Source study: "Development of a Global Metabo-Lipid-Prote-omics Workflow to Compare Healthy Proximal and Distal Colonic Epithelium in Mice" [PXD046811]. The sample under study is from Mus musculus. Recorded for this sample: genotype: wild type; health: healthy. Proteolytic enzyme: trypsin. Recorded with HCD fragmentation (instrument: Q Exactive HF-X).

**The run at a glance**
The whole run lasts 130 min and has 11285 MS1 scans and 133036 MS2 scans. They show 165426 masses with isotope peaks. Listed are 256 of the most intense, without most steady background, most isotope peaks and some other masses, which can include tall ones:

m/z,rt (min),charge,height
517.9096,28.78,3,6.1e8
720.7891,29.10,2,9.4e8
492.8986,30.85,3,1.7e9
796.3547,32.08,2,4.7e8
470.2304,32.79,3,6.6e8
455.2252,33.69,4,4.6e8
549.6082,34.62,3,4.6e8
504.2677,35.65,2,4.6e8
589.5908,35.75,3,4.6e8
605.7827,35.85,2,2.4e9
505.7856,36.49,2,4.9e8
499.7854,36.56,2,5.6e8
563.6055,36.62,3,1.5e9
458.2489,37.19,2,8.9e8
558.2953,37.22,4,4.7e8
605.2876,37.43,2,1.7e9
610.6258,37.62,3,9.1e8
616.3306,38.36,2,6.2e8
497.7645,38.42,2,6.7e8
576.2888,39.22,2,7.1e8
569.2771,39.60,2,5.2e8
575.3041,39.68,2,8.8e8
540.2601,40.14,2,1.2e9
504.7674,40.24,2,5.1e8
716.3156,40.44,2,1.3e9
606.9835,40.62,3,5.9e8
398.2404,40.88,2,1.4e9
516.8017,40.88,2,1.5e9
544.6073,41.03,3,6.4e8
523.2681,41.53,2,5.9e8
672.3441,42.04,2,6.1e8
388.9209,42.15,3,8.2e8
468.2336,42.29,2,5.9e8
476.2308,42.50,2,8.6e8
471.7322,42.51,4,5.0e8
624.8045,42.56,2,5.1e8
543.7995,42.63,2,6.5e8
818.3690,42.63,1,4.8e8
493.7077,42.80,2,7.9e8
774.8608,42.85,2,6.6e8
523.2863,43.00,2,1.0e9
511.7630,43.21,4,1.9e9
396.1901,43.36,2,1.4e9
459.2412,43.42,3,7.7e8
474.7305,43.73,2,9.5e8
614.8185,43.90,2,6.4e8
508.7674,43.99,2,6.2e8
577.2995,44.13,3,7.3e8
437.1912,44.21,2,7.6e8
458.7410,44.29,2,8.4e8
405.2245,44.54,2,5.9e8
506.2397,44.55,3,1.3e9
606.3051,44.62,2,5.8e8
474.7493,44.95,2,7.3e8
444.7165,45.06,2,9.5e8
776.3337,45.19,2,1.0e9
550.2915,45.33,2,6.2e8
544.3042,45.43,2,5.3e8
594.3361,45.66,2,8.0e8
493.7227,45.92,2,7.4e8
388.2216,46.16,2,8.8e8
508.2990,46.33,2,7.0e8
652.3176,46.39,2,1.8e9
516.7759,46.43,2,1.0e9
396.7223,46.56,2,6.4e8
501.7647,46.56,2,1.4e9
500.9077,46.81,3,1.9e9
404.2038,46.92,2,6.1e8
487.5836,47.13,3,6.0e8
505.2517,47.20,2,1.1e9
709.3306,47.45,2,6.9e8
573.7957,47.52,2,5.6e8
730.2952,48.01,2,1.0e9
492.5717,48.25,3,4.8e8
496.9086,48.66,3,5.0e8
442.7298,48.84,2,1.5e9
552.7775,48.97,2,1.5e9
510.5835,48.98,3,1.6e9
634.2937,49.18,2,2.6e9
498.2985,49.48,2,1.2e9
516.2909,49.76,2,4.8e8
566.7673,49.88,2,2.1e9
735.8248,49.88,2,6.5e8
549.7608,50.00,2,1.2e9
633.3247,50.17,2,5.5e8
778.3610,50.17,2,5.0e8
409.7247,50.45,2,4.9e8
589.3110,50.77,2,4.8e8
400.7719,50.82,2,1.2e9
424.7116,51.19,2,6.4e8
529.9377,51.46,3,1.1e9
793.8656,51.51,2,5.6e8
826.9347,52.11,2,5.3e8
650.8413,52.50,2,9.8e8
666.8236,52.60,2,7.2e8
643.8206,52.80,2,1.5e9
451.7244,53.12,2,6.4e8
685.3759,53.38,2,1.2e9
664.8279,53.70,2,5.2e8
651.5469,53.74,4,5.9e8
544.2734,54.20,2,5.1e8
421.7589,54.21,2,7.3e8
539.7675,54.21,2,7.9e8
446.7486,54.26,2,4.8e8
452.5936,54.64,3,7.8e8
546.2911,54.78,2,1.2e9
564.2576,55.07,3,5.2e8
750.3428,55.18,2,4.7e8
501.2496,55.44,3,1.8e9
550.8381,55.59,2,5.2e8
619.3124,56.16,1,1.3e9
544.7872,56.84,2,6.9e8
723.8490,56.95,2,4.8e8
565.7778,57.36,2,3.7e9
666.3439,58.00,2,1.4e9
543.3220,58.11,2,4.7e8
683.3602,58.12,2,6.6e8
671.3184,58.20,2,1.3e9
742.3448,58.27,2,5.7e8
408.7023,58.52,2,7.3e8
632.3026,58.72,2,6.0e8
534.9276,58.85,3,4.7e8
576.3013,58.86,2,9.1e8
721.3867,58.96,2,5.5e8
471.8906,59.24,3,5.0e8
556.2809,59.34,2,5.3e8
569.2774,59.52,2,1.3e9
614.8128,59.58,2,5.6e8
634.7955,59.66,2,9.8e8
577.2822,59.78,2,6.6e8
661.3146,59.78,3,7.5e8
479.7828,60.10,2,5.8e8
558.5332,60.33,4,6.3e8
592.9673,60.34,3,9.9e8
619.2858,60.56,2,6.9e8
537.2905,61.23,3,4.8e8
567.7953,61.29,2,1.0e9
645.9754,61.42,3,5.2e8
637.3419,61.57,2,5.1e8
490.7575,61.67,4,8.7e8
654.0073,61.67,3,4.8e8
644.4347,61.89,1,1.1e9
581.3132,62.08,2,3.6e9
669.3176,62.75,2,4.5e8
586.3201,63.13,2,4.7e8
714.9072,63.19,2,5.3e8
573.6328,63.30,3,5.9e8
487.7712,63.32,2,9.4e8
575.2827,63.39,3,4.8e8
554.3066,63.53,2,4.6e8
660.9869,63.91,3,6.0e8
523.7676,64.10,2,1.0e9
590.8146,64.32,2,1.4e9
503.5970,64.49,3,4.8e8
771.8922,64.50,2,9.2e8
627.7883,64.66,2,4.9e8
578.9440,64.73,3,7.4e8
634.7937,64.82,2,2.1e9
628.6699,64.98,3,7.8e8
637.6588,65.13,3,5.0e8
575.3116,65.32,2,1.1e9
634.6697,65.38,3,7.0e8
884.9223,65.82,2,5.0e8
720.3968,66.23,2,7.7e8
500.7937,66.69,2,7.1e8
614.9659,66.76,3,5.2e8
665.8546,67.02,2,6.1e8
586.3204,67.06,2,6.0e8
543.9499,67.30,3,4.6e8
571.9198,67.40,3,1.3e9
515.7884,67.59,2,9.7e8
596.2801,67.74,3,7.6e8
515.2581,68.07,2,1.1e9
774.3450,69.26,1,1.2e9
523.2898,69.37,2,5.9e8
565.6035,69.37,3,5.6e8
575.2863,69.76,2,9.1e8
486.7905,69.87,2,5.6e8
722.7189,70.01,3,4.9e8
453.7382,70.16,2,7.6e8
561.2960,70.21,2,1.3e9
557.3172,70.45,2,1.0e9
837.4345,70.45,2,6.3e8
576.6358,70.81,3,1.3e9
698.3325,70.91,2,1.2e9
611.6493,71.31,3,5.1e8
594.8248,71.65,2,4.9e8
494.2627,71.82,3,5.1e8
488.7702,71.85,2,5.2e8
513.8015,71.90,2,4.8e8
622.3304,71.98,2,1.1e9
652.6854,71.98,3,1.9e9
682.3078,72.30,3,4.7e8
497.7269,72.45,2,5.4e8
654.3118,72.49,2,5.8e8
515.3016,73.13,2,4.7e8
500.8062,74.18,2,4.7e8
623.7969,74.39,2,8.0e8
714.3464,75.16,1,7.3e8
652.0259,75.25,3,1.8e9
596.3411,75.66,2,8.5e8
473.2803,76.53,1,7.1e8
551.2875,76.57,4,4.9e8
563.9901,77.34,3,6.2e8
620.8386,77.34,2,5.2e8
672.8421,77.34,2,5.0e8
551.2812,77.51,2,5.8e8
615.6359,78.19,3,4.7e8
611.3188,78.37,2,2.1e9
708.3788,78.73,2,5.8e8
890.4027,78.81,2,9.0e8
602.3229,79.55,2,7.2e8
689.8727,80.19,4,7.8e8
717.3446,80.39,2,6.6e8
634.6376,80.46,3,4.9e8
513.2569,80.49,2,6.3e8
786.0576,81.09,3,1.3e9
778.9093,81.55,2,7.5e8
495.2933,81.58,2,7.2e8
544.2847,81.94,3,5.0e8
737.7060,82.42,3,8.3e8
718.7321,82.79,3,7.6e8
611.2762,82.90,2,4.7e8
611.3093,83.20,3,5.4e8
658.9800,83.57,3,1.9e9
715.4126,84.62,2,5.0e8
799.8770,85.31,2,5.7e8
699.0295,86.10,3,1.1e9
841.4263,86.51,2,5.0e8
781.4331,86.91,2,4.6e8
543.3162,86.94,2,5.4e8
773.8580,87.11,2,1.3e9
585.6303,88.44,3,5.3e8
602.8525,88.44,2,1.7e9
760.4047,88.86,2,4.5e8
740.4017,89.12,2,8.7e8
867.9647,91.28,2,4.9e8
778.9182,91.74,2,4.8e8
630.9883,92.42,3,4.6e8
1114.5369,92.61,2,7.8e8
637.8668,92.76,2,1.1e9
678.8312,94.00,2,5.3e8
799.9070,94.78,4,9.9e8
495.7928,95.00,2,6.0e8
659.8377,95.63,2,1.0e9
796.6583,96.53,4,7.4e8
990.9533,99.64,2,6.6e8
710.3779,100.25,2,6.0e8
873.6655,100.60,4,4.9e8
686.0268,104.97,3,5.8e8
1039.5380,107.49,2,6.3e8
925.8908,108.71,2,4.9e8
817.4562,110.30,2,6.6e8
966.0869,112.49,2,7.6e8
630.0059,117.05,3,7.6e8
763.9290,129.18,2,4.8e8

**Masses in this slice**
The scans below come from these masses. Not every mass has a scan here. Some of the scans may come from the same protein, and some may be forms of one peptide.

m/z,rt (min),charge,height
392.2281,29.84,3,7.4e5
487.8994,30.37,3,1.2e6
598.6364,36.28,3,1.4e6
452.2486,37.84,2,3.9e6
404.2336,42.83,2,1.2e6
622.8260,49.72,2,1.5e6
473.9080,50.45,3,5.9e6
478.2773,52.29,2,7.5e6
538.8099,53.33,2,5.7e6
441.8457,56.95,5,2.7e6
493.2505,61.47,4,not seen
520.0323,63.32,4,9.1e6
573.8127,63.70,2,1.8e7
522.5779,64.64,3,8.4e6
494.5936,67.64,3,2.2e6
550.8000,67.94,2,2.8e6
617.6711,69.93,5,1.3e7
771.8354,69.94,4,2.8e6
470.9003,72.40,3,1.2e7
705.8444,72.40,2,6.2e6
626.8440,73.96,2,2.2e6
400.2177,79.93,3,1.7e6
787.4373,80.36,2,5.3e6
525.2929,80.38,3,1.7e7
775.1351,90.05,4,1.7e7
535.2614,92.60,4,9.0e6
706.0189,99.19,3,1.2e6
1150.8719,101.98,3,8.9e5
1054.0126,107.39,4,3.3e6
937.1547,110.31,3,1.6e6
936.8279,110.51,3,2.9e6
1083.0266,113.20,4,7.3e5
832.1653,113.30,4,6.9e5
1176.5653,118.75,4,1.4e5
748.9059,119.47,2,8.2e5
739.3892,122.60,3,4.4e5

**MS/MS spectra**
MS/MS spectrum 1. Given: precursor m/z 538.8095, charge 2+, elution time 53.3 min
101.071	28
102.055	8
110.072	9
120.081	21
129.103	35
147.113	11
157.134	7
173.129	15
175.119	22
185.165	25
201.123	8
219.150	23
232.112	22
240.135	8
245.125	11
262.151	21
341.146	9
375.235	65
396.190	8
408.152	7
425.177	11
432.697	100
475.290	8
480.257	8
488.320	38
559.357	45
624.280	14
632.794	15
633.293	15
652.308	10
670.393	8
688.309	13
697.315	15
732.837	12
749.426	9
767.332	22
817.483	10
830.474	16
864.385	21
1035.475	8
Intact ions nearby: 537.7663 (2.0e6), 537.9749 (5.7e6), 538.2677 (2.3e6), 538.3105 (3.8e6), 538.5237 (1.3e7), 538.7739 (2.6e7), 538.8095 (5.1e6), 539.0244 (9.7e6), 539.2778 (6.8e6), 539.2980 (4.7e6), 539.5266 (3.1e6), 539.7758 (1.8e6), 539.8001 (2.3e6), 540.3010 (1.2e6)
Interpretation: VFNQITVQK
Posterior probability: 90%
Ions assigned:
- 101.071: Q immonium
- 120.081: F immonium
- 129.103: y1-H2O
- 147.113: y1
- 219.150: a2
- 475.290: y4
- 830.474: y7

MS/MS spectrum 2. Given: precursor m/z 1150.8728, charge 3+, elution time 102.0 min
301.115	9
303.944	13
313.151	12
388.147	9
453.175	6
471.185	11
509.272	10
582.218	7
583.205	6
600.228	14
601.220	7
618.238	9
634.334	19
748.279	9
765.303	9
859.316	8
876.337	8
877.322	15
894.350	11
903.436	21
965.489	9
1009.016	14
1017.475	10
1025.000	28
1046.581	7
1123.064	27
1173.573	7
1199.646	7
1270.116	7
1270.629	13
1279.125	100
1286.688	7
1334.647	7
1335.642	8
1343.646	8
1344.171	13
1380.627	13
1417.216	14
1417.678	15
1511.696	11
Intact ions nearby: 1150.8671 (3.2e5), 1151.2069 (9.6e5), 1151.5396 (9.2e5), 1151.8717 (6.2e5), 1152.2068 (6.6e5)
Interpretation: DANSTEFEPNTPVPLVIDMPEHNPGDLGGTMR
Posterior probability: 90%
Ions assigned:
- 301.115: b3
- 313.151: internal-PNT
- 388.147: b4
- 471.185: b5-H2O
- 509.272: internal-PNTPV
- 600.228: b6-H2O
- 601.220: b6-NH3
- 618.238: b6
- 634.334: y6
- 748.279: b7-NH3
- 765.303: b7
- 876.337: b8-H2O
- 877.322: b8-NH3
- 894.350: b8
- 903.436: y9
- 1017.475: y10
- 1025.000: y19^2
- 1123.064: y21^2
- 1173.573: y22^2
- 1270.116: y24-H2O^2
- 1270.629: y24-NH3^2
- 1279.125: y24^2
- 1334.647: y25-H2O^2
- 1343.646: y25^2
- 1380.627: y13
- 1511.696: y14

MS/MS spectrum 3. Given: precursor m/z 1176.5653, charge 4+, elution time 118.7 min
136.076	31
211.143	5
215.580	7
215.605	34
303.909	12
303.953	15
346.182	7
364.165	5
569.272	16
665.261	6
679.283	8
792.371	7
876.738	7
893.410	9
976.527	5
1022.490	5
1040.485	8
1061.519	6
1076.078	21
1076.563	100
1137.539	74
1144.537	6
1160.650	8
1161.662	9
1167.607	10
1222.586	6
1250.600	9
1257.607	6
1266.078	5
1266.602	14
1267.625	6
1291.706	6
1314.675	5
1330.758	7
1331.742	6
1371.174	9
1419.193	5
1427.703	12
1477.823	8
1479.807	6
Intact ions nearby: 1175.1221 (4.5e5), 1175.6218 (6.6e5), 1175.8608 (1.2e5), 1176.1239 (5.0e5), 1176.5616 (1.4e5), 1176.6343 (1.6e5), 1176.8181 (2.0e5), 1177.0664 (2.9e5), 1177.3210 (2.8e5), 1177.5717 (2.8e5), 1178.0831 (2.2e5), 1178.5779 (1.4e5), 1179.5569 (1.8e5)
Interpretation: FKESIQTLGYVDDFYQVHC[Carbamidomethyl]ISPLLYESGYIPFTISMDNGR
Posterior probability: 90%
Ions assigned:
- 136.076: Y immonium
- 211.143: internal-PL
- 346.182: y3
- 569.272: y10^2
- 679.283: y6
- 792.371: y7
- 876.738: b22^3
- 893.410: y8
- 1022.490: y9-H2O
- 1040.485: y9
- 1137.539: y10
- 1167.607: b10
- 1222.586: b20^2
- 1250.600: y11
- 1257.607: b21-NH3^2
- 1266.078: b21^2
- 1371.174: b23^2
- 1419.193: b24-NH3^2
- 1427.703: b24^2

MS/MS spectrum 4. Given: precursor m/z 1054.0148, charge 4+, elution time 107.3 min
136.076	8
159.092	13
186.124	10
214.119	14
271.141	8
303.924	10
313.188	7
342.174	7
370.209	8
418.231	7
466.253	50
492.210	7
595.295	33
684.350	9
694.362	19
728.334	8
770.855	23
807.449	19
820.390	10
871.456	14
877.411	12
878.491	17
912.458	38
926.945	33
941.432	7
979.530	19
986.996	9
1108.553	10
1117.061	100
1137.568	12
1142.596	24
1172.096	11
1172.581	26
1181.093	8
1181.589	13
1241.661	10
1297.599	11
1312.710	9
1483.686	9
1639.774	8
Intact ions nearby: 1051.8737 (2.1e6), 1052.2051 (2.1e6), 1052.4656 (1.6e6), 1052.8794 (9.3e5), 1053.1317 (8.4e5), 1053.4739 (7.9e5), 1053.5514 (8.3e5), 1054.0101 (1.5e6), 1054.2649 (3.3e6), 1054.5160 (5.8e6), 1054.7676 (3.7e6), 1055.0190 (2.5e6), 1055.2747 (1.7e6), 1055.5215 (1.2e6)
Interpretation: ALQAYHLDPQC[Carbamidomethyl]WGVNVQPYSGSPANFAVYTALVEPHGR
Posterior probability: 99%
Ions assigned:
- 136.076: Y immonium
- 159.092: W immonium
- 186.124: internal-VN-CO
- 214.119: internal-VN
- 271.141: internal-GVN
- 313.188: b3
- 370.209: internal-GVNV
- 466.253: y4
- 492.210: internal-PYSGS
- 595.295: y5
- 684.350: b6
- 694.362: y6
- 770.855: b13^2
- 807.449: y7
- 820.390: b14^2
- 871.456: y16^2
- 877.411: b15^2
- 878.491: y8
- 912.458: b8
- 926.945: b16^2
- 979.530: y9
- 986.996: y19^2
- 1108.553: y21-NH3^2
- 1117.061: y21^2
- 1137.568: b10
- 1142.596: y10
- 1172.581: y22-NH3^2
- 1181.093: y22^2
- 1181.589: y22^2 M+1
- 1241.661: y11
- 1297.599: b11
- 1312.710: y12
- 1483.686: b12
- 1639.774: b14

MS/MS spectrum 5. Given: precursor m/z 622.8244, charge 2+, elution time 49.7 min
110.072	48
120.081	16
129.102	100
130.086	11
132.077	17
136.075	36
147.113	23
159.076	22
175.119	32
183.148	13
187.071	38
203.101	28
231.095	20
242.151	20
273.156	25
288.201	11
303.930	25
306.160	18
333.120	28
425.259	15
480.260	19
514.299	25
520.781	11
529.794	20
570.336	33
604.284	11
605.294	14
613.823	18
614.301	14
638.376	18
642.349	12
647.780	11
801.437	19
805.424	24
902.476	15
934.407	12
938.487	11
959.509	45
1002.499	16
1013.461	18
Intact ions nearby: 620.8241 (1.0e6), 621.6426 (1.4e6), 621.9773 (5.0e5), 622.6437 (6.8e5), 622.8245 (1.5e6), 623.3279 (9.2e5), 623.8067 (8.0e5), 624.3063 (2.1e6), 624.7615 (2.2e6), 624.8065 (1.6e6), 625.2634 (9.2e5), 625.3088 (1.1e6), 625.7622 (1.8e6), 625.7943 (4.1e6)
Interpretation: GEVGTYNVHLR
Posterior probability: 99%
Ions assigned:
- 110.072: H immonium
- 136.075: Y immonium
- 159.076: a2
- 175.119: y1
- 187.071: b2
- 288.201: y2
- 425.259: y3
- 480.260: y8^2
- 520.781: y9-H2O^2
- 529.794: y9^2
- 613.823: precursor-H2O^2
- 614.301: precursor-NH3^2
- 638.376: y5
- 801.437: y6
- 902.476: y7
- 959.509: y8

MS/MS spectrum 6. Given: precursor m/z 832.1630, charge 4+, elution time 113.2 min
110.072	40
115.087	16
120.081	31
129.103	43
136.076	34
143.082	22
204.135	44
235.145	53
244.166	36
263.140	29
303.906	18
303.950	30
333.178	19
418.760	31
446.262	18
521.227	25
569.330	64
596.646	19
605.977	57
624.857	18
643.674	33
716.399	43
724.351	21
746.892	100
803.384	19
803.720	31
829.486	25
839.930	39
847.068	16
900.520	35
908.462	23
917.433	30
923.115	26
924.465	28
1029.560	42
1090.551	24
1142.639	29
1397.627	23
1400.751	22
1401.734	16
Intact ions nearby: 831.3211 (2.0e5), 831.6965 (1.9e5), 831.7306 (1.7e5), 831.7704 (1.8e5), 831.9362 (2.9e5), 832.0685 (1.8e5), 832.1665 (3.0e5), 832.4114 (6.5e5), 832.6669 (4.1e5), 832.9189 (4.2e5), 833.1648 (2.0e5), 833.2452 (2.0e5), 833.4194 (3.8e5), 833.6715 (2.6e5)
Interpretation: RRPVVVEPISDEDWHLFC[Carbamidomethyl]GDMVEILEGK
Posterior probability: 90%
Ions assigned:
- 110.072: H immonium
- 120.081: F immonium
- 129.103: y1-H2O
- 204.135: y2
- 333.178: y3
- 418.760: b7^2
- 446.262: y4
- 605.977: b15^3
- 624.857: b11^2
- 643.674: b16^3
- 746.892: b13^2
- 803.384: b20^3
- 803.720: b20^3 M+1
- 839.930: b14^2
- 847.068: b21^3
- 908.462: b15^2
- 917.433: y15^2
- 923.115: b23^3
- 1090.551: y10
Likely co-fragmented peptide: YVEELEALFPDLPK (2+, m/z 831.94): y2 244.166, b2 263.140, b4 521.227, y5 569.330, y6 716.399, y7 829.486, y8 900.520, y9 1029.560

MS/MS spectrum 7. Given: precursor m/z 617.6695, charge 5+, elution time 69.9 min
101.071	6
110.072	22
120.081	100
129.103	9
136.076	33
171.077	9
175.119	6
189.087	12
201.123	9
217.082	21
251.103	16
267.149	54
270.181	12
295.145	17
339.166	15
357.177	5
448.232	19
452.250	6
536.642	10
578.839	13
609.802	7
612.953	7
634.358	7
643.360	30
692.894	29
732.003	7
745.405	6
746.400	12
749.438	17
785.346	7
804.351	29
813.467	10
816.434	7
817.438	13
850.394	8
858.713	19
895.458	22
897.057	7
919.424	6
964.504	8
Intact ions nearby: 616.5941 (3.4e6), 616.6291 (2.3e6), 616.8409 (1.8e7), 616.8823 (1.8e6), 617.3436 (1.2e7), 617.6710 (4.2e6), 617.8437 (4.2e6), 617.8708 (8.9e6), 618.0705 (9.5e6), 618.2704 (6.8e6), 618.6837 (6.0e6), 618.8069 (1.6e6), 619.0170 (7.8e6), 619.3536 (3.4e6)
Interpretation: FFTDYGC[Carbamidomethyl]DIEHGSVC[Carbamidomethyl]TYHPGAVHC[Carbamidomethyl]VR
Posterior probability: 90%
Ions assigned:
- 110.072: H immonium
- 120.081: F immonium
- 136.076: Y immonium
- 175.119: y1
- 189.087: internal-TD-CO
- 217.082: internal-TD
- 267.149: a2
- 295.145: b2
- 448.232: y8^2
- 612.953: y16^3
- 732.003: y19^3
- 785.346: y20^3
- 804.351: y21^3
- 850.394: y15^2
- 858.713: y22^3
- 895.458: y8
- 897.057: y23^3

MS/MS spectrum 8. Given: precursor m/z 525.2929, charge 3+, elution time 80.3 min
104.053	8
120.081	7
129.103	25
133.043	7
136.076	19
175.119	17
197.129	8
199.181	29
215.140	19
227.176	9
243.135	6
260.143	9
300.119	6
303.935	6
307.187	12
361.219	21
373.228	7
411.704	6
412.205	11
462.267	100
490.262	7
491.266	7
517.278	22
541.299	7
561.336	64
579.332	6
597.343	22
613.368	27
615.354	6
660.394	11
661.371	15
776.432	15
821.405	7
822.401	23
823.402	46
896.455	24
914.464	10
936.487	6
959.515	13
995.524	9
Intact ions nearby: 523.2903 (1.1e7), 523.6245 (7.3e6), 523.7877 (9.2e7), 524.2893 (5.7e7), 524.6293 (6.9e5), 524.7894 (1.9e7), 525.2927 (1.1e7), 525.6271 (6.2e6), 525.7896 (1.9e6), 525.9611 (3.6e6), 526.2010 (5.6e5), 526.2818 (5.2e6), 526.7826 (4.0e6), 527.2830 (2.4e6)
Interpretation: ELMKLPSDVVTSVR
Posterior probability: 99%
Ions assigned:
- 104.053: M immonium
- 175.119: y1
- 215.140: a2
- 243.135: b2
- 260.143: internal-MK
- 300.119: internal-PSD
- 361.219: y3
- 373.228: internal-LMK
- 462.267: y4
- 561.336: y5
- 597.343: b5-H2O
- 615.354: b5
- 896.455: b8-H2O
- 914.464: b8
- 959.515: y9
- 995.524: b9-H2O

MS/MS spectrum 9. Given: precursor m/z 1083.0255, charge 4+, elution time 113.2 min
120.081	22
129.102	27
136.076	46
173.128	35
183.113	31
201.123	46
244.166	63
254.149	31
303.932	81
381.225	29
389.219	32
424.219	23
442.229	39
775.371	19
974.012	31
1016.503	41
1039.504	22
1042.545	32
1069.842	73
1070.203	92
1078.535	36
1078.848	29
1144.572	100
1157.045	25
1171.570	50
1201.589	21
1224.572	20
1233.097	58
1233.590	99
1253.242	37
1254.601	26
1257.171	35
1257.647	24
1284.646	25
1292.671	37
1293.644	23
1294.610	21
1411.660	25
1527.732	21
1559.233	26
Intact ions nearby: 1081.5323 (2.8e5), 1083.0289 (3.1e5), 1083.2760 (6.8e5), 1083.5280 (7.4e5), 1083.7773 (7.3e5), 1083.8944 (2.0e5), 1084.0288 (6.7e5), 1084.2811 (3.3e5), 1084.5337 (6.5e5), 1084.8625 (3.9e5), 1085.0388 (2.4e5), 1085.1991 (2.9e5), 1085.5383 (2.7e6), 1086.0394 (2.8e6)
Interpretation: ISATSIFFESMPYKVYPETGYINYDQLEENASLFHPK
Posterior probability: 60%
Ions assigned:
- 120.081: F immonium
- 129.102: y1-H2O
- 136.076: Y immonium
- 173.128: a2
- 183.113: b2-H2O
- 201.123: b2
- 244.166: y2
- 254.149: b3-H2O
- 381.225: y3
- 389.219: internal-PYK
- 442.229: b5-H2O
- 1042.545: y9
- 1078.535: precursor-H2O^4
- 1171.570: y10
- 1224.572: y21-NH3^2
- 1233.097: y21^2
- 1233.590: y21^2 M+1
- 1254.601: b22-NH3^2
- 1284.646: y11
- 1527.732: y13

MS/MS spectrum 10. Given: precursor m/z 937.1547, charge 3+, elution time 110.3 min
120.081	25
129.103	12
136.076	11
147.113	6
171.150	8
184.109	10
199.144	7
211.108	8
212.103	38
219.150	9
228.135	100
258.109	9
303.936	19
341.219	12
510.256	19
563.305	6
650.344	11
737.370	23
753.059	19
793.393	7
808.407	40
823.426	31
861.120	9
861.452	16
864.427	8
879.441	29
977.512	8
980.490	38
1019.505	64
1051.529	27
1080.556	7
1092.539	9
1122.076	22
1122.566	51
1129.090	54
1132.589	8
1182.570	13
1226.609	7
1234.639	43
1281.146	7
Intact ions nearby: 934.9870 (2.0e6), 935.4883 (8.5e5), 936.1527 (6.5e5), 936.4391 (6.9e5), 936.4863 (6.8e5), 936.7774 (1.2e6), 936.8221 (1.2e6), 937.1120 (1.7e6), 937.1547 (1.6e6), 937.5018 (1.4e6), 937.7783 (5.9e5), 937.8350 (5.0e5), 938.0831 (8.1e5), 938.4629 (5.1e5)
Interpretation: LNIPNPGQTSVVVEDLLPNHSYVFR via the M+1 peak
Posterior probability: 50%
Alternative assignments: LNIPN[Deamidated]PGQTSVVVEDLLPNHSYVFR, probability 40%
Ions assigned for the first candidate:
- 120.081: F immonium
- 136.076: Y immonium
- 171.150: internal-VV-CO
- 184.109: internal-PN-CO
- 199.144: internal-VV
- 211.108: b2-NH3
- 212.103: internal-PN
- 228.135: b2
- 341.219: b3
- 510.256: y8^2
- 808.407: y6
- 823.426: y22^3
- 861.120: y23^3
- 861.452: y23^3 M+1
- 1019.505: y8
- 1080.556: y19^2
- 1129.090: y20^2
- 1132.589: y9
- 1234.639: y22^2

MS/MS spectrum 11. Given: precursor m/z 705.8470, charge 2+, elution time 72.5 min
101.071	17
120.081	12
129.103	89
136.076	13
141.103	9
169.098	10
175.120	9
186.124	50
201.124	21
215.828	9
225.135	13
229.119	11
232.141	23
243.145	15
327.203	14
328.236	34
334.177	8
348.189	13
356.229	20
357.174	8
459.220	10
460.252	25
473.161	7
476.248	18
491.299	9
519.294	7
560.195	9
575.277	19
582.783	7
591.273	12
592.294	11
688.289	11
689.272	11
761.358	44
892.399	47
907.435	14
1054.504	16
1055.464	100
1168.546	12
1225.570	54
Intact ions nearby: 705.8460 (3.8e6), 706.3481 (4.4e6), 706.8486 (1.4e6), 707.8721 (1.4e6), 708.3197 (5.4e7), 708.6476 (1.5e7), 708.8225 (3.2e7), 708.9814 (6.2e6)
Interpretation: GKGIYMWDVEGR
Posterior probability: 99%
Ions assigned:
- 136.076: Y immonium
- 169.098: b2-NH3
- 175.120: y1
- 186.124: b2
- 201.124: internal-VE-CO
- 225.135: b3-H2O
- 229.119: internal-VE
- 232.141: y2
- 243.145: b3
- 328.236: a4
- 334.177: internal-GIY
- 356.229: b4
- 460.252: y4
- 491.299: a5
- 519.294: b5
- 575.277: y5
- 761.358: y6
- 892.399: y7
- 1055.464: y8
- 1168.546: y9
- 1225.570: y10

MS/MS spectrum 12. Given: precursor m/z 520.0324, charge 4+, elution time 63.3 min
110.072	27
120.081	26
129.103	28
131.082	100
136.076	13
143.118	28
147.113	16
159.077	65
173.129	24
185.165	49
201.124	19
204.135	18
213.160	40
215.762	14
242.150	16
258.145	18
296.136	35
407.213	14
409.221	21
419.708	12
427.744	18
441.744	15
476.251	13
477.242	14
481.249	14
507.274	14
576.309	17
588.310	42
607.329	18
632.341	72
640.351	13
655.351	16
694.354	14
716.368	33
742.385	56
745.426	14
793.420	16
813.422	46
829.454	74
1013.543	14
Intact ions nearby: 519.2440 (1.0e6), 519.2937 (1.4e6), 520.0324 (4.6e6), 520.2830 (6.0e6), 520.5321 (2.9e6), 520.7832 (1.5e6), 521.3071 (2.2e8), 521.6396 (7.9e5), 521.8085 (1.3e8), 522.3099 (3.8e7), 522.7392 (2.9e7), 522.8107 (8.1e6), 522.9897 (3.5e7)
Interpretation: SAVADKHELLSLASSNHLGK
Posterior probability: 99%
Ions assigned:
- 110.072: H immonium
- 129.103: y1-H2O
- 131.082: a2
- 147.113: y1
- 159.077: b2
- 173.129: internal-LS-CO
- 201.124: internal-LS
- 204.135: y2
- 242.150: internal-AVA
- 258.145: b3
- 407.213: y8^2
- 419.708: b8^2
- 476.251: b9^2
- 507.274: y10^2
- 576.309: b11^2
- 607.329: y17^3
- 640.351: y18^3
- 655.351: y6
- 742.385: y7
- 813.422: y8
- 1013.543: y10

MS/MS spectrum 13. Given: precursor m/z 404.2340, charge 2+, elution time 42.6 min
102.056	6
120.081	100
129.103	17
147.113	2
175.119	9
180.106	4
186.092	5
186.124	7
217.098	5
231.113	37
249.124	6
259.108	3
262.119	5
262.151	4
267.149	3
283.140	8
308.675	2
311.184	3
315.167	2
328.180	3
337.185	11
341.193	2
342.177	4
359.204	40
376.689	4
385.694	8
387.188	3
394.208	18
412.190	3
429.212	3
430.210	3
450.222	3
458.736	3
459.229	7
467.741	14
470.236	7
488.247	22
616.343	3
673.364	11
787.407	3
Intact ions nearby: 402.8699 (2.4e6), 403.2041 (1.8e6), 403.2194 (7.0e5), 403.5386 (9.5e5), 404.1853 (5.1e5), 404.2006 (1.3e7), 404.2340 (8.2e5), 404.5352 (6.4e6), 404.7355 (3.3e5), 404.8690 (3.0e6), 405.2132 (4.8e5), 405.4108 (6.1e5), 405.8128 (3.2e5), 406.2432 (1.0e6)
Interpretation: VSPTLYK
Posterior probability: 90%
Ions assigned:
- 129.103: y1-H2O
- 147.113: y1
- 311.184: y5^2
Likely co-fragmented peptide: EFFNGKEPSR (3+, m/z 404.20): y1 175.119, y2 262.151, y3 359.204, y4 488.247, y5 616.343, y6 673.364, y7 787.407

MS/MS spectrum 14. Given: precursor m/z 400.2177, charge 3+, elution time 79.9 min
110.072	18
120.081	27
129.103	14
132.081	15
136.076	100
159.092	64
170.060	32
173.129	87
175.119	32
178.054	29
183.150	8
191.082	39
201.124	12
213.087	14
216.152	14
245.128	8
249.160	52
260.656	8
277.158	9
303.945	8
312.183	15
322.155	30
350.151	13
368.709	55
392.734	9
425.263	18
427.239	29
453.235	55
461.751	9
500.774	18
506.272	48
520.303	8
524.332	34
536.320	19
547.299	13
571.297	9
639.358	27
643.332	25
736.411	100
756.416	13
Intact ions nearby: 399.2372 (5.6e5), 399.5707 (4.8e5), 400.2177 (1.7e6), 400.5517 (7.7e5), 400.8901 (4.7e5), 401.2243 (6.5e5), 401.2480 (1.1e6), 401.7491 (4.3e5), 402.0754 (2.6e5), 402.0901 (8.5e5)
Interpretation: IYWPDVIHR
Posterior probability: 99%
Ions assigned:
- 110.072: H immonium
- 136.076: Y immonium
- 159.092: W immonium
- 175.119: y1
- 213.087: internal-PD
- 249.160: a2
- 277.158: b2
- 322.155: internal-YW-CO
- 350.151: internal-YW
- 368.709: y6^2
- 425.263: y3
- 453.235: y7-NH3^2
- 461.751: y7^2
- 524.332: y4
- 639.358: y5
- 736.411: y6

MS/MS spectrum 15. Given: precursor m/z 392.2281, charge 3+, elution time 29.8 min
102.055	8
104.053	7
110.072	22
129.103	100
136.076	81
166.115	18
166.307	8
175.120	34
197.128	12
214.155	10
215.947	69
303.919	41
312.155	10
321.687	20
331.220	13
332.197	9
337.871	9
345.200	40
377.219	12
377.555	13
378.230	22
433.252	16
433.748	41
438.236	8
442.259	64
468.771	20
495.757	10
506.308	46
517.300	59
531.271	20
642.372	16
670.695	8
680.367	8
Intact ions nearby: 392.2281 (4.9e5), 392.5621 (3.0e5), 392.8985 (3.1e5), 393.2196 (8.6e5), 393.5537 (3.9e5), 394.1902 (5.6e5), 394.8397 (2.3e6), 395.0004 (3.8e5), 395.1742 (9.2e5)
Interpretation: YKQLPVDRR
Posterior probability: 99%
Ions assigned:
- 136.076: Y immonium
- 166.115: y2^2
- 175.120: y1
- 197.128: internal-PV
- 312.155: internal-PVD
- 321.687: y5^2
- 331.220: y2
- 378.230: y6^2
- 433.252: y7-H2O^2
- 433.748: y7-NH3^2
- 442.259: y7^2
- 506.308: y8^2
- 642.372: y5

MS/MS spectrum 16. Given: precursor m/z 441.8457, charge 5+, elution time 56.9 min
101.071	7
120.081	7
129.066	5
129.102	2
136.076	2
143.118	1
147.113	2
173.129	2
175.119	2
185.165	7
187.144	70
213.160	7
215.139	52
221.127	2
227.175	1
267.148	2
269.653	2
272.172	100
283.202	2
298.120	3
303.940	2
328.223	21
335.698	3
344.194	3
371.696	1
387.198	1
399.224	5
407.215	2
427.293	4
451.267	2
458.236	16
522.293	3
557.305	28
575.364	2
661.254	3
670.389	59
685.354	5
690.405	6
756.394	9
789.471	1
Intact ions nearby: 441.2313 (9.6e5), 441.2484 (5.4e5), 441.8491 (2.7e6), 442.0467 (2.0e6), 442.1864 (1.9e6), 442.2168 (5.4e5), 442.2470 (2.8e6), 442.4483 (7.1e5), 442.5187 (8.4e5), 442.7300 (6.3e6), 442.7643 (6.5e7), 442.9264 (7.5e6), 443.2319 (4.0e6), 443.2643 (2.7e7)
Interpretation: KSAVADKHELLSLASSNHLGK
Posterior probability: 60%
Ions assigned:
- 129.102: y1-H2O
- 147.113: y1
- 371.696: y7^2
- 407.215: y8^2
Likely co-fragmented peptide: TLLVADPR (2+, m/z 442.76): y1 175.119, b2 215.139, y2 272.172, b3 328.223, y3 387.198, b4 427.293, y4 458.236, y5 557.305, y6 670.389

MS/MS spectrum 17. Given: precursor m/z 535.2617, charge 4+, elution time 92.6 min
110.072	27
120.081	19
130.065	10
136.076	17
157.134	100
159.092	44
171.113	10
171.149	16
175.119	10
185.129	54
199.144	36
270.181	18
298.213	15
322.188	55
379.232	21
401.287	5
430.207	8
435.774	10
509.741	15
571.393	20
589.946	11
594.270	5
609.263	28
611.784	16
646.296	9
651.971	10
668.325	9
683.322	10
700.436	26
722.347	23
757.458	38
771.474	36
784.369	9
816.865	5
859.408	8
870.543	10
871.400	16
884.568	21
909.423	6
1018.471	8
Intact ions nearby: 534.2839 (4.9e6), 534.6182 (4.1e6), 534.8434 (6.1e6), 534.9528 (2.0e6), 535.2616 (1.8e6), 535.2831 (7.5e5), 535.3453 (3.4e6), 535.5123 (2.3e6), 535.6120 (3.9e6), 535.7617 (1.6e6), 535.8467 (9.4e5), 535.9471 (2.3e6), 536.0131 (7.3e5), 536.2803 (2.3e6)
Interpretation: ALWTNDHALAWHLGDDFR
Posterior probability: 90%
Ions assigned:
- 110.072: H immonium
- 120.081: F immonium
- 157.134: a2
- 159.092: W immonium
- 171.113: internal-LG
- 175.119: y1
- 185.129: b2
- 322.188: y2
- 430.207: y7^2
- 589.946: y15^3
- 609.263: y5
- 651.971: y16^3
- 683.322: b6-H2O
- 722.347: y6
- 859.408: y7
- 909.423: b8
Likely co-fragmented peptide: ALLAEGIILR (2+, m/z 534.84): b3 298.213, y3 401.287, y5 571.393, y6 700.436, y7 771.474

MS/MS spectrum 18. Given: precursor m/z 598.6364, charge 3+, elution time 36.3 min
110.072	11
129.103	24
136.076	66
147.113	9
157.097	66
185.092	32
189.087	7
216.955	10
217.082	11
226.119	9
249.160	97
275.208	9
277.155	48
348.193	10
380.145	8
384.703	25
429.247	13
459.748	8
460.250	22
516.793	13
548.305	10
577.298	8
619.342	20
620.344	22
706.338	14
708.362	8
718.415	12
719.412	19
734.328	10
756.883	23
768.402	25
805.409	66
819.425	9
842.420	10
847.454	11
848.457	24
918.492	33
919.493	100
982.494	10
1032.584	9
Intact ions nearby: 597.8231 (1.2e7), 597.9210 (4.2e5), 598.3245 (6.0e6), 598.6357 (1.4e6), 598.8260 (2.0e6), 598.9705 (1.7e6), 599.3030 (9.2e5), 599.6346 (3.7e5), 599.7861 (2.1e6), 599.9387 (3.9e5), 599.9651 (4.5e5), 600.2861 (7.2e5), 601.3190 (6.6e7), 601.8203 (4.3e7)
Interpretation: SPPPPHGDLGAPQNPNAK
Posterior probability: 90%
Ions assigned:
- 110.072: H immonium
- 129.103: y1-H2O
- 147.113: y1
- 157.097: a2
- 185.092: b2
- 226.119: internal-GAP
- 384.703: y7^2
- 429.247: y4
- 708.362: y14^2
- 756.883: y15^2
- 768.402: y7
- 805.409: y16^2

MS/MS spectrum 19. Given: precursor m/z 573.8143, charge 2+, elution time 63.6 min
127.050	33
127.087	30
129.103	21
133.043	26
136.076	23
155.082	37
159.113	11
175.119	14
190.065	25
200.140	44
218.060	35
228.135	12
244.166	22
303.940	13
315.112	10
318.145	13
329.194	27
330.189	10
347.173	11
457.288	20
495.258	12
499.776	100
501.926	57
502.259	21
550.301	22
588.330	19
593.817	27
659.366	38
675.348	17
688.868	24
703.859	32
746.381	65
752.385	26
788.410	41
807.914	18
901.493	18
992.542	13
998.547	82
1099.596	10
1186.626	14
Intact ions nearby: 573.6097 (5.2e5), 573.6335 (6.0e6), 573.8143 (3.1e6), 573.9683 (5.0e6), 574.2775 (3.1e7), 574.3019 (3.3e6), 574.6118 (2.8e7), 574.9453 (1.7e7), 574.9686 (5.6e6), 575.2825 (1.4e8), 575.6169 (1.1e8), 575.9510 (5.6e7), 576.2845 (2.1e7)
Interpretation: unidentified
Seems to contain ions of: C[Carbamidomethyl]GPGYSTPLEAMKGPR (3+, m/z 574.28): y1 175.119, b2 218.060, b3 315.112, y3 329.194, y4 457.288, y5 588.330, y6 659.366, y7 788.410, y8 901.493, y9 998.547, y10 1099.596, y11 1186.626

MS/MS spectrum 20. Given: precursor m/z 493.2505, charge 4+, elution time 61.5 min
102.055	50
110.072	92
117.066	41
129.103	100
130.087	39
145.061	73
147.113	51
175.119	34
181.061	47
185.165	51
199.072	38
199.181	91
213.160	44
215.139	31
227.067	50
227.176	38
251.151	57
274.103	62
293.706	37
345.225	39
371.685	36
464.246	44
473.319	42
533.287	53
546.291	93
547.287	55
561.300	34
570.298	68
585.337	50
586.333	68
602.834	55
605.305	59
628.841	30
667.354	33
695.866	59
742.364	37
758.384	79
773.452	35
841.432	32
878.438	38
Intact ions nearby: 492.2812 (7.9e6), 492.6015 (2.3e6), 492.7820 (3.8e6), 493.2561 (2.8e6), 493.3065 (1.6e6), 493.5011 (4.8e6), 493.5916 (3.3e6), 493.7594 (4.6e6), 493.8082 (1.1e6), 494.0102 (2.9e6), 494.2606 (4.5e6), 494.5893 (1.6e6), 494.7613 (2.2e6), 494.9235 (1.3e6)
Interpretation: EDQGGNIHLKPSFSDGLR
Posterior probability: 90%
Ions assigned:
- 102.055: a1
- 110.072: H immonium
- 175.119: y1
- 227.067: b2-H2O
- 345.225: y3
- 533.287: y15^3
- 547.287: y5
- 628.841: y11^2
- 878.438: y8

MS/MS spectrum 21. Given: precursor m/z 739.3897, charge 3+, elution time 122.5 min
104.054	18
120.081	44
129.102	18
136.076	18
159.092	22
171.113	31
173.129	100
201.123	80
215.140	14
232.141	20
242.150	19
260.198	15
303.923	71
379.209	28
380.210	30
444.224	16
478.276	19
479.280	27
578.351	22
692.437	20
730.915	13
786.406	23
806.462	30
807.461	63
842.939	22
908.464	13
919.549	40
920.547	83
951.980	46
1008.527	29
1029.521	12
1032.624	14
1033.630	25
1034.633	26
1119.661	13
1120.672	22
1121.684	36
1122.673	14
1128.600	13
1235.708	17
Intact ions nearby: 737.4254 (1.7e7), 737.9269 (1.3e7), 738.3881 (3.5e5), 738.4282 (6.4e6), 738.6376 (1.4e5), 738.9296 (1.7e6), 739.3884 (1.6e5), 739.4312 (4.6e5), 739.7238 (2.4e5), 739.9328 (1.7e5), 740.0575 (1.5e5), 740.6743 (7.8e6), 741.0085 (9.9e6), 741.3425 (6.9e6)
Interpretation: SLLSMLSDLQVYKDSFELK
Posterior probability: 90%
Ions assigned:
- 104.054: M immonium
- 120.081: F immonium
- 129.102: y1-H2O
- 136.076: Y immonium
- 173.129: a2
- 201.123: b2
- 260.198: y2
- 786.406: y13^2
- 842.939: y14^2
- 908.464: y15^2
- 951.980: y16^2
- 1008.527: y17^2
- 1029.521: y8
- 1128.600: y9

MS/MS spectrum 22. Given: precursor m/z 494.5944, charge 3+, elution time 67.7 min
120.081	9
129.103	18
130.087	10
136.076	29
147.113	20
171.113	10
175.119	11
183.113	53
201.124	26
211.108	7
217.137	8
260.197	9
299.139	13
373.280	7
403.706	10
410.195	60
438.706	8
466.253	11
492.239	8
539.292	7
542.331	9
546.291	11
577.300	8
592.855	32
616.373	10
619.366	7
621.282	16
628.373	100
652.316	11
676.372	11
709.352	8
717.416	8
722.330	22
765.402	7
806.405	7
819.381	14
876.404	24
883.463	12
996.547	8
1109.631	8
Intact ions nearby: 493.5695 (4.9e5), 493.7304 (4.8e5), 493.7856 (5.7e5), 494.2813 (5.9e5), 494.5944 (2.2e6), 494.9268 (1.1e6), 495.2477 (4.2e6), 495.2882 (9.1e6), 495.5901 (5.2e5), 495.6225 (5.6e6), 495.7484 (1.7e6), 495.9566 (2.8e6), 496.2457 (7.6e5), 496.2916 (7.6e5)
Interpretation: KLYGDVPYIEER
Posterior probability: 90%
Ions assigned:
- 136.076: Y immonium
- 175.119: y1
- 403.706: y6^2
- 546.291: y4
- 577.300: b5
- 676.372: b6
- 709.352: y5
- 806.405: y6
Likely co-fragmented peptide: LGPTEMWR (2+, m/z 495.25): b2 171.113, y3 492.239, y4 621.282, y5 722.330, y6 819.381, y7 876.404

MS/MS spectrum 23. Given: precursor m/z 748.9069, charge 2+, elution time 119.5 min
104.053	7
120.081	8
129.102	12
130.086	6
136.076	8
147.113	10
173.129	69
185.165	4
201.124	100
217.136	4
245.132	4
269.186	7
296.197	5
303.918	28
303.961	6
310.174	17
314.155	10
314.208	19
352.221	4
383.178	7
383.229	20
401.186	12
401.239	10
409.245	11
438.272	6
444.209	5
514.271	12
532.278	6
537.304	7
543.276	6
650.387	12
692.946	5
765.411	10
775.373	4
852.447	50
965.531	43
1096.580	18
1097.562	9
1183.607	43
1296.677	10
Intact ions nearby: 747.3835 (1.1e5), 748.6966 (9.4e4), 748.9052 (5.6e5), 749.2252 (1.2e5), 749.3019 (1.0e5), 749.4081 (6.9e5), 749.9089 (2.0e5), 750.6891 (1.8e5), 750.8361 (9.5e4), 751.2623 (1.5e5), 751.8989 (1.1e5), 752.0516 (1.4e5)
Relative to scan 21, this peptide measures about 719.35 Da lighter. Recurring here: that scan's b2. Moved by the same mass: scan 21's y8 to 310.174 (y2 here), y9 to 409.245 (y3 here).
Interpretation: SLLSMLSDLQVYK
Posterior probability: 99%
Ions assigned:
- 104.053: M immonium
- 129.102: y1-H2O
- 130.086: y1-NH3
- 136.076: Y immonium
- 147.113: y1
- 173.129: a2
- 201.124: b2
- 217.136: internal-ML-CO
- 245.132: internal-ML
- 296.197: b3-H2O
- 310.174: y2
- 314.208: b3
- 383.229: b4-H2O
- 401.239: b4
- 409.245: y3
- 444.209: internal-SDLQ
- 514.271: b5-H2O
- 532.278: b5
- 537.304: y4
- 650.387: y5
- 765.411: y6
- 852.447: y7
- 965.531: y8
- 1096.580: y9
- 1183.607: y10
- 1296.677: y11

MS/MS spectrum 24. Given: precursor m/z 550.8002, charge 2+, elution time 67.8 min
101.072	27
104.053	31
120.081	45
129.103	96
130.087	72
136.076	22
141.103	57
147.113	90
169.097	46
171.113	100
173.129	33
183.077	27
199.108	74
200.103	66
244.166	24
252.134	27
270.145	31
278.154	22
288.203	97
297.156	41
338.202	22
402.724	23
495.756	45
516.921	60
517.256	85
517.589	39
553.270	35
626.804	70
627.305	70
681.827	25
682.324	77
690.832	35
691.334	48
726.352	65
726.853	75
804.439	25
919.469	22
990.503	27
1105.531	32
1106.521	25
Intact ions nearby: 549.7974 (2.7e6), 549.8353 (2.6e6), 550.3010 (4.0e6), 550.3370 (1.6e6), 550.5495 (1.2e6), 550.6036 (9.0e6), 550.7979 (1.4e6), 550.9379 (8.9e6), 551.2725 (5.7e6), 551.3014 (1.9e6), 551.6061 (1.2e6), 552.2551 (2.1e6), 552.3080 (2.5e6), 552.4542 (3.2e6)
Interpretation: KLAAAEGSEPK
Posterior probability: 45%
Ions assigned:
- 129.103: y1-H2O
- 130.087: y1-NH3
- 147.113: y1
- 244.166: y2
- 517.256: y5
Likely co-fragmented peptide: TPAQFDADELRGAMK (3+, m/z 550.60): b2 199.108, b3 270.145, y2 278.154, y7 804.439, y8 919.469, y9 990.503, y10 1105.531

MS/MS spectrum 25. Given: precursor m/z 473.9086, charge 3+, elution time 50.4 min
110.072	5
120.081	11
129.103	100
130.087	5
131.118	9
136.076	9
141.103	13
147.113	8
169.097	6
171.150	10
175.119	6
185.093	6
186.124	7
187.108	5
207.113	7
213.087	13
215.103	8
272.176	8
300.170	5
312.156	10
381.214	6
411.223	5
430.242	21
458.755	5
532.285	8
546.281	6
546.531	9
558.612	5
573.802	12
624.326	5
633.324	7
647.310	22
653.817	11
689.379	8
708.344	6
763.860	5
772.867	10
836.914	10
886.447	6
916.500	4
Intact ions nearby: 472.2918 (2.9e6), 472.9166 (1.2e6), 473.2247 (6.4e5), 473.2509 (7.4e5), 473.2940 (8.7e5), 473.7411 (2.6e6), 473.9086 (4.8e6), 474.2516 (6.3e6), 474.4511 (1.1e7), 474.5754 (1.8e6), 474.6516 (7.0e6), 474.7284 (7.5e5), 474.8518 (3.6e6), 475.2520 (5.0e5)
Interpretation: LC[Carbamidomethyl]TENLMKPGTR
Posterior probability: 99%
Ions assigned:
- 175.119: y1
- 207.113: y4-NH3^2
- 430.242: y4
- 458.755: y8^2
- 573.802: y10^2
- 653.817: y11^2
- 689.379: y6
- 916.500: y8

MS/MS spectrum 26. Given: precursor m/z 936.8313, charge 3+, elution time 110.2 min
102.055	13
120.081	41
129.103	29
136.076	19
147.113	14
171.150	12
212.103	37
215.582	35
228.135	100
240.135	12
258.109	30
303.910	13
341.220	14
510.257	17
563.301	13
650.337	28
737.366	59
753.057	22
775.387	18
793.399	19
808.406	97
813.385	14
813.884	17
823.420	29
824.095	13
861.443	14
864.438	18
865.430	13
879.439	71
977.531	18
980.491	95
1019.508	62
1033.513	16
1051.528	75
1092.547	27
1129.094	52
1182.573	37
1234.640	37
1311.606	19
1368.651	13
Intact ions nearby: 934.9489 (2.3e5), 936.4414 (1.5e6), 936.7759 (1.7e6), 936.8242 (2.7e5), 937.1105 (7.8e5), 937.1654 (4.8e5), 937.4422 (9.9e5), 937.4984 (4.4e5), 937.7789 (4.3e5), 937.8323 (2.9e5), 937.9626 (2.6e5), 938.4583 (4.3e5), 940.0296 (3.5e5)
Interpretation: LNIPNPGQTSVVVEDLLPNHSYVFR
Posterior probability: 60%
Ions assigned:
- 102.055: E immonium
- 120.081: F immonium
- 136.076: Y immonium
- 228.135: b2
- 341.220: b3
- 510.257: y8^2
- 808.406: y6
- 823.420: y22^3
- 1019.508: y8
- 1129.094: y20^2
- 1234.640: y22^2
Likely co-fragmented peptide: EKLC[Carbamidomethyl]YVALDFEQEMATAASSSSLEK (3+, m/z 936.44): y1 147.113, y5 563.301, y6 650.337, y7 737.366, y9 879.439, y10 980.491, y11 1051.528, b9 1092.547, y12 1182.573, y13 1311.606, b11 1368.651

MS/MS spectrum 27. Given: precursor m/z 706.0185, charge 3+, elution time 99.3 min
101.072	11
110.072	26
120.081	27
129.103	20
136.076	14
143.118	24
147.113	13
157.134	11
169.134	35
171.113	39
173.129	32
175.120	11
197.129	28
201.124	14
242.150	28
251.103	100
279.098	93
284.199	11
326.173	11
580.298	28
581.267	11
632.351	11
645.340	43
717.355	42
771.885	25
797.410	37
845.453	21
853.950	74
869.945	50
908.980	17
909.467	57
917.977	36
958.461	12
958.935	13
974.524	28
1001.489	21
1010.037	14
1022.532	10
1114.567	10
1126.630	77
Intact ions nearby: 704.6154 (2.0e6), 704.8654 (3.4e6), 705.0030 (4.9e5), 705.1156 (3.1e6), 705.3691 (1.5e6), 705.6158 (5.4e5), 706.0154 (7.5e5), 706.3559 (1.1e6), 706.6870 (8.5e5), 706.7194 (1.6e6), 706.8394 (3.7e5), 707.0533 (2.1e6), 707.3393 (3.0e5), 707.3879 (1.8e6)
Interpretation: DYVPVEGELLFHPGETWK
Posterior probability: 90%
Ions assigned:
- 110.072: H immonium
- 120.081: F immonium
- 129.103: y1-H2O
- 136.076: Y immonium
- 147.113: y1
- 251.103: a2
- 279.098: b2
- 326.173: internal-PVE
- 580.298: y15^3
- 717.355: y6
- 771.885: y13^2
- 869.945: y15^2
- 1001.489: y8
- 1114.567: y9

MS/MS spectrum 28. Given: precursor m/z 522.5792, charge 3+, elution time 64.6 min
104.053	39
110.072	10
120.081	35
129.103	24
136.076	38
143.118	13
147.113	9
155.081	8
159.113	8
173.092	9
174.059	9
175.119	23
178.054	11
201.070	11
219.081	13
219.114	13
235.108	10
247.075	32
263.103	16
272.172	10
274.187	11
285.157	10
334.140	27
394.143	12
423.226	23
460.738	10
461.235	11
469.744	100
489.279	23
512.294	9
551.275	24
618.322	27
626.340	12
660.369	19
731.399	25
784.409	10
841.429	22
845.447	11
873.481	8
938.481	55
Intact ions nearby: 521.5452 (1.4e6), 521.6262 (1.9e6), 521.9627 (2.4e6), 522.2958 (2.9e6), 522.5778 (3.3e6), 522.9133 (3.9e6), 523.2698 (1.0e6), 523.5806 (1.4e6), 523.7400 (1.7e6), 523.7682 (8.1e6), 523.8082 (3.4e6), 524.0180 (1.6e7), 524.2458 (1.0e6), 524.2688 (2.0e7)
Interpretation: MDFAYPGSANSLHR
Posterior probability: 99%
Ions assigned:
- 104.053: M immonium
- 110.072: H immonium
- 120.081: F immonium
- 136.076: Y immonium
- 155.081: internal-PG
- 175.119: y1
- 219.081: a2
- 219.114: internal-FA
- 235.108: internal-AY
- 247.075: b2
- 263.103: internal-DF
- 334.140: internal-DFA
- 394.143: b3
- 460.738: y9-H2O^2
- 461.235: y9-NH3^2
- 469.744: y9^2
- 512.294: y4
- 551.275: y10^2
- 626.340: y5
- 784.409: y7
- 841.429: y8
- 938.481: y9

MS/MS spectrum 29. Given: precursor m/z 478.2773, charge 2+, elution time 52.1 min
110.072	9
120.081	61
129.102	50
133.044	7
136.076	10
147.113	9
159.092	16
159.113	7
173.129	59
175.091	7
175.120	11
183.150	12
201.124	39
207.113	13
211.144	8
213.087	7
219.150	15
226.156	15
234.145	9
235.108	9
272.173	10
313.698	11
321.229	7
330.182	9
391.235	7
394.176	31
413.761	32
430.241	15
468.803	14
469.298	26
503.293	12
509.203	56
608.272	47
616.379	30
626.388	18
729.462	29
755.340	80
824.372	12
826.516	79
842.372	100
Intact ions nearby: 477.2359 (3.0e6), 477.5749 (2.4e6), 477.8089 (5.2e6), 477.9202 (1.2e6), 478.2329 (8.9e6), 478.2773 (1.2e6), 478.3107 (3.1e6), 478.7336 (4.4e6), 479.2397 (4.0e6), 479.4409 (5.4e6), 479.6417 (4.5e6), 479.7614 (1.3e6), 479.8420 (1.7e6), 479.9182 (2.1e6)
Interpretation: ETVPTLAPK
Posterior probability: 90%
Ions assigned:
- 129.102: y1-H2O
- 147.113: y1
- 213.087: b2-H2O
- 226.156: y2-H2O
- 313.698: y6^2
- 626.388: y6

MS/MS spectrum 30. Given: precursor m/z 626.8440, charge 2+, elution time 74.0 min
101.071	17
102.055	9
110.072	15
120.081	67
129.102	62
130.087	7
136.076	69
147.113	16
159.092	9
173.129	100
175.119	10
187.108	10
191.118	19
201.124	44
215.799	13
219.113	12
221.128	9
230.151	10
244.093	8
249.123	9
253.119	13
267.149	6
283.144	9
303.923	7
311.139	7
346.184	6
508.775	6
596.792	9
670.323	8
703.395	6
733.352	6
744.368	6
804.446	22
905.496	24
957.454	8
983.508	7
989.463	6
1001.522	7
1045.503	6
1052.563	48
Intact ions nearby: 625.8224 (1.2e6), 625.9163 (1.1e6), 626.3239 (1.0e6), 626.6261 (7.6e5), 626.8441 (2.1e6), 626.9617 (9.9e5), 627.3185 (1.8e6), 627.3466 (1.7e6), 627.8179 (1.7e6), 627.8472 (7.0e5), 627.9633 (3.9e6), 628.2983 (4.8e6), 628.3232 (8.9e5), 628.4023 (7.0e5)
Interpretation: TVFTTENSILK
Posterior probability: 99%
Ions assigned:
- 102.055: E immonium
- 120.081: F immonium
- 129.102: y1-H2O
- 130.087: y1-NH3
- 147.113: y1
- 173.129: a2
- 201.124: b2
- 221.128: internal-FT-CO
- 244.093: internal-EN
- 249.123: internal-FT
- 703.395: y6
- 804.446: y7
- 905.496: y8
- 1052.563: y9

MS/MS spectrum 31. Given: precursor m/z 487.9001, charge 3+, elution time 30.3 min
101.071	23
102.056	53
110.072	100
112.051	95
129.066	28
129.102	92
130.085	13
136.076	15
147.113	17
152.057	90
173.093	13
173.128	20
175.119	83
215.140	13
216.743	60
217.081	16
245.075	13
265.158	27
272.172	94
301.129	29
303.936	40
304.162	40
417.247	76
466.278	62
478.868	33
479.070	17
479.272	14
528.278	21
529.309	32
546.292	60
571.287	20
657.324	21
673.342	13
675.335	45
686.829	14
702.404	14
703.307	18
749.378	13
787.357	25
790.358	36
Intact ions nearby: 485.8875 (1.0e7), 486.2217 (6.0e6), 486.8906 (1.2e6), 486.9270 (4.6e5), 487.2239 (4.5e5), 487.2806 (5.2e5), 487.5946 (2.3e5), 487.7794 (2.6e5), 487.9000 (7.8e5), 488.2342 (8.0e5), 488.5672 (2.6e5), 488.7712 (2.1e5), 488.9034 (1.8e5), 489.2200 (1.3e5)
Interpretation: AGNKEATDEELER
Posterior probability: 99%
Ions assigned:
- 101.071: a2
- 102.056: E immonium
- 129.066: b2
- 175.119: y1
- 304.162: y2
- 417.247: y3
- 528.278: y4-H2O
- 546.292: y4
- 571.287: b6
- 657.324: y5-H2O
- 675.335: y5
- 686.829: y12-H2O^2
- 787.357: b8
- 790.358: y6

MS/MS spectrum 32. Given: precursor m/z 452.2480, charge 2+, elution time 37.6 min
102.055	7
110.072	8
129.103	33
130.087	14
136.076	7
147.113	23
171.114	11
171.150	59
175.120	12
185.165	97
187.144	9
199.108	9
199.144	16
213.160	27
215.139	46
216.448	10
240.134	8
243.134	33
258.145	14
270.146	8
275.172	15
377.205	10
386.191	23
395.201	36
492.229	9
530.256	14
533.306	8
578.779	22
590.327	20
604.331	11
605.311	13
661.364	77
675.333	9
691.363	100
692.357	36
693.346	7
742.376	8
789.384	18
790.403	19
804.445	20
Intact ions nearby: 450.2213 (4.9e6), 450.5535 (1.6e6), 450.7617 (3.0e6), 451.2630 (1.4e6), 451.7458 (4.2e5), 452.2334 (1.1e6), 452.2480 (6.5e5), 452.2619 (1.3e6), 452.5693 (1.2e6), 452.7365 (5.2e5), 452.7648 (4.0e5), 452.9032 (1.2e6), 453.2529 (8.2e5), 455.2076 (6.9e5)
Interpretation: LEAGGSLTR
Posterior probability: 99%
Ions assigned:
- 102.055: E immonium
- 175.120: y1
- 215.139: a2
- 240.134: internal-GSL-H2O
- 243.134: b2
- 258.145: internal-GSL
- 533.306: y5
- 590.327: y6
- 661.364: y7
- 790.403: y8
Likely co-fragmented peptide: VVPTTDHIDTEK (3+, m/z 452.23): y1 147.113, b2 199.144, y3 377.205, y4 492.229, y5 605.311, y6 742.376

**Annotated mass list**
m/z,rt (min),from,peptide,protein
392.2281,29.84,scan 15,YKQLPVDRR,Eps8
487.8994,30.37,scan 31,AGNKEATDEELER,Cul4a
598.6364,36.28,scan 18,SPPPPHGDLGAPQNPNAK,Itgb4
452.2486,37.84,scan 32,LEAGGSLTR,Itgb4
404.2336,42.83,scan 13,VSPTLYK,Cul4a
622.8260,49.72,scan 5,GEVGTYNVHLR,Itgb4
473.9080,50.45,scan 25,LC[Carbamidomethyl]TENLMKPGTR,Itgb4
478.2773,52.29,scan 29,ETVPTLAPK,Pcnp
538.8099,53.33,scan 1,VFNQITVQK,Eps8
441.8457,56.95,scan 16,KSAVADKHELLSLASSNHLGK (uncertain),"Eif3h, if the peptide is right"
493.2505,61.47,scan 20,EDQGGNIHLKPSFSDGLR,Itgb4
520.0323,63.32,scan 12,SAVADKHELLSLASSNHLGK,Eif3h
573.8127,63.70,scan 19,not assigned,-
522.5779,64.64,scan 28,MDFAYPGSANSLHR,Itgb4
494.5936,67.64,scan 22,KLYGDVPYIEER,Ctps2
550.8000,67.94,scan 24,KLAAAEGSEPK (only a guess),"Ppp1r2, if the peptide is right"
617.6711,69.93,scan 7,FFTDYGC[Carbamidomethyl]DIEHGSVC[Carbamidomethyl]TYHPGAVHC[Carbamidomethyl]VR,Susd2
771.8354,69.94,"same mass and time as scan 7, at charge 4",FFTDYGC[Carbamidomethyl]DIEHGSVC[Carbamidomethyl]TYHPGAVHC[Carbamidomethyl]VR,Susd2
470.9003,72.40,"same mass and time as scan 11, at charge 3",GKGIYMWDVEGR,Oat
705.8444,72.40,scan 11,GKGIYMWDVEGR,Oat
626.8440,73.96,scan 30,TVFTTENSILK,Ctps2
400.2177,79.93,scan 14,IYWPDVIHR,Rnaset2b
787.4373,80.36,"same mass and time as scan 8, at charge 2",ELMKLPSDVVTSVR,Oat
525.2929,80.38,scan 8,ELMKLPSDVVTSVR,Oat
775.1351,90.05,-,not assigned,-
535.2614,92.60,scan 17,ALWTNDHALAWHLGDDFR,Susd2
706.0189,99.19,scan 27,DYVPVEGELLFHPGETWK,Itgb4
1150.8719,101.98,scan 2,DANSTEFEPNTPVPLVIDMPEHNPGDLGGTMR,Ctps2
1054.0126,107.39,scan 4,ALQAYHLDPQC[Carbamidomethyl]WGVNVQPYSGSPANFAVYTALVEPHGR,Shmt1
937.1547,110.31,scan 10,LNIPNPGQTSVVVEDLLPNHSYVFR via the M+1 peak (modification uncertain),Itgb4
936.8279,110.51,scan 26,LNIPNPGQTSVVVEDLLPNHSYVFR (uncertain),"Itgb4, if the peptide is right"
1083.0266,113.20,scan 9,ISATSIFFESMPYKVYPETGYINYDQLEENASLFHPK (uncertain),"Shmt1, if the peptide is right"
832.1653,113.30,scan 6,RRPVVVEPISDEDWHLFC[Carbamidomethyl]GDMVEILEGK,Mrpl24
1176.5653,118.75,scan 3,FKESIQTLGYVDDFYQVHC[Carbamidomethyl]ISPLLYESGYIPFTISMDNGR,Susd2
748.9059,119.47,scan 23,SLLSMLSDLQVYK,Cul4a
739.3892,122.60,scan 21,SLLSMLSDLQVYKDSFELK,Cul4a

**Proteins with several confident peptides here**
- Scans 1 and 15: 2 peptides of Epidermal growth factor receptor kinase substrate 8 (Eps8, Q08509). These scans cover residues 674-682 and 772-780 of its 821 residues.
- Scans 2, 22 and 30: 3 peptides of CTP synthase 2 (Ctps2, P70303). These scans cover residues 418-449 and 455-477 of its 586 residues.
- Scans 3, 7 and 17: 3 peptides of Sushi domain-containing protein 2 (Susd2, Q9DBX3). These scans cover residues 94-133, 262-279 and 324-349 of its 820 residues.
- Scans 5, 10, 18, 20, 25, 27, 28 and 32: 8 peptides of Integrin beta-4 (Itgb4, A2A863). These scans cover residues 404-414, 430-447, 829-840, 1040-1057, 1121-1138, 1444-1457, 1571-1595 and 1782-1790 of its 1818 residues. Scan 26 may belong here too.
- Scans 8 and 11: 2 peptides of Ornithine aminotransferase, mitochondrial (Oat, P29758). These scans cover residues 65-76 and 359-372 of its 439 residues.
- Scans 13, 21, 23 and 31: 4 peptides of Cullin-4A (Cul4a, Q3TCH7). These scans cover residues 98-104, 216-234 and 419-431 of its 759 residues.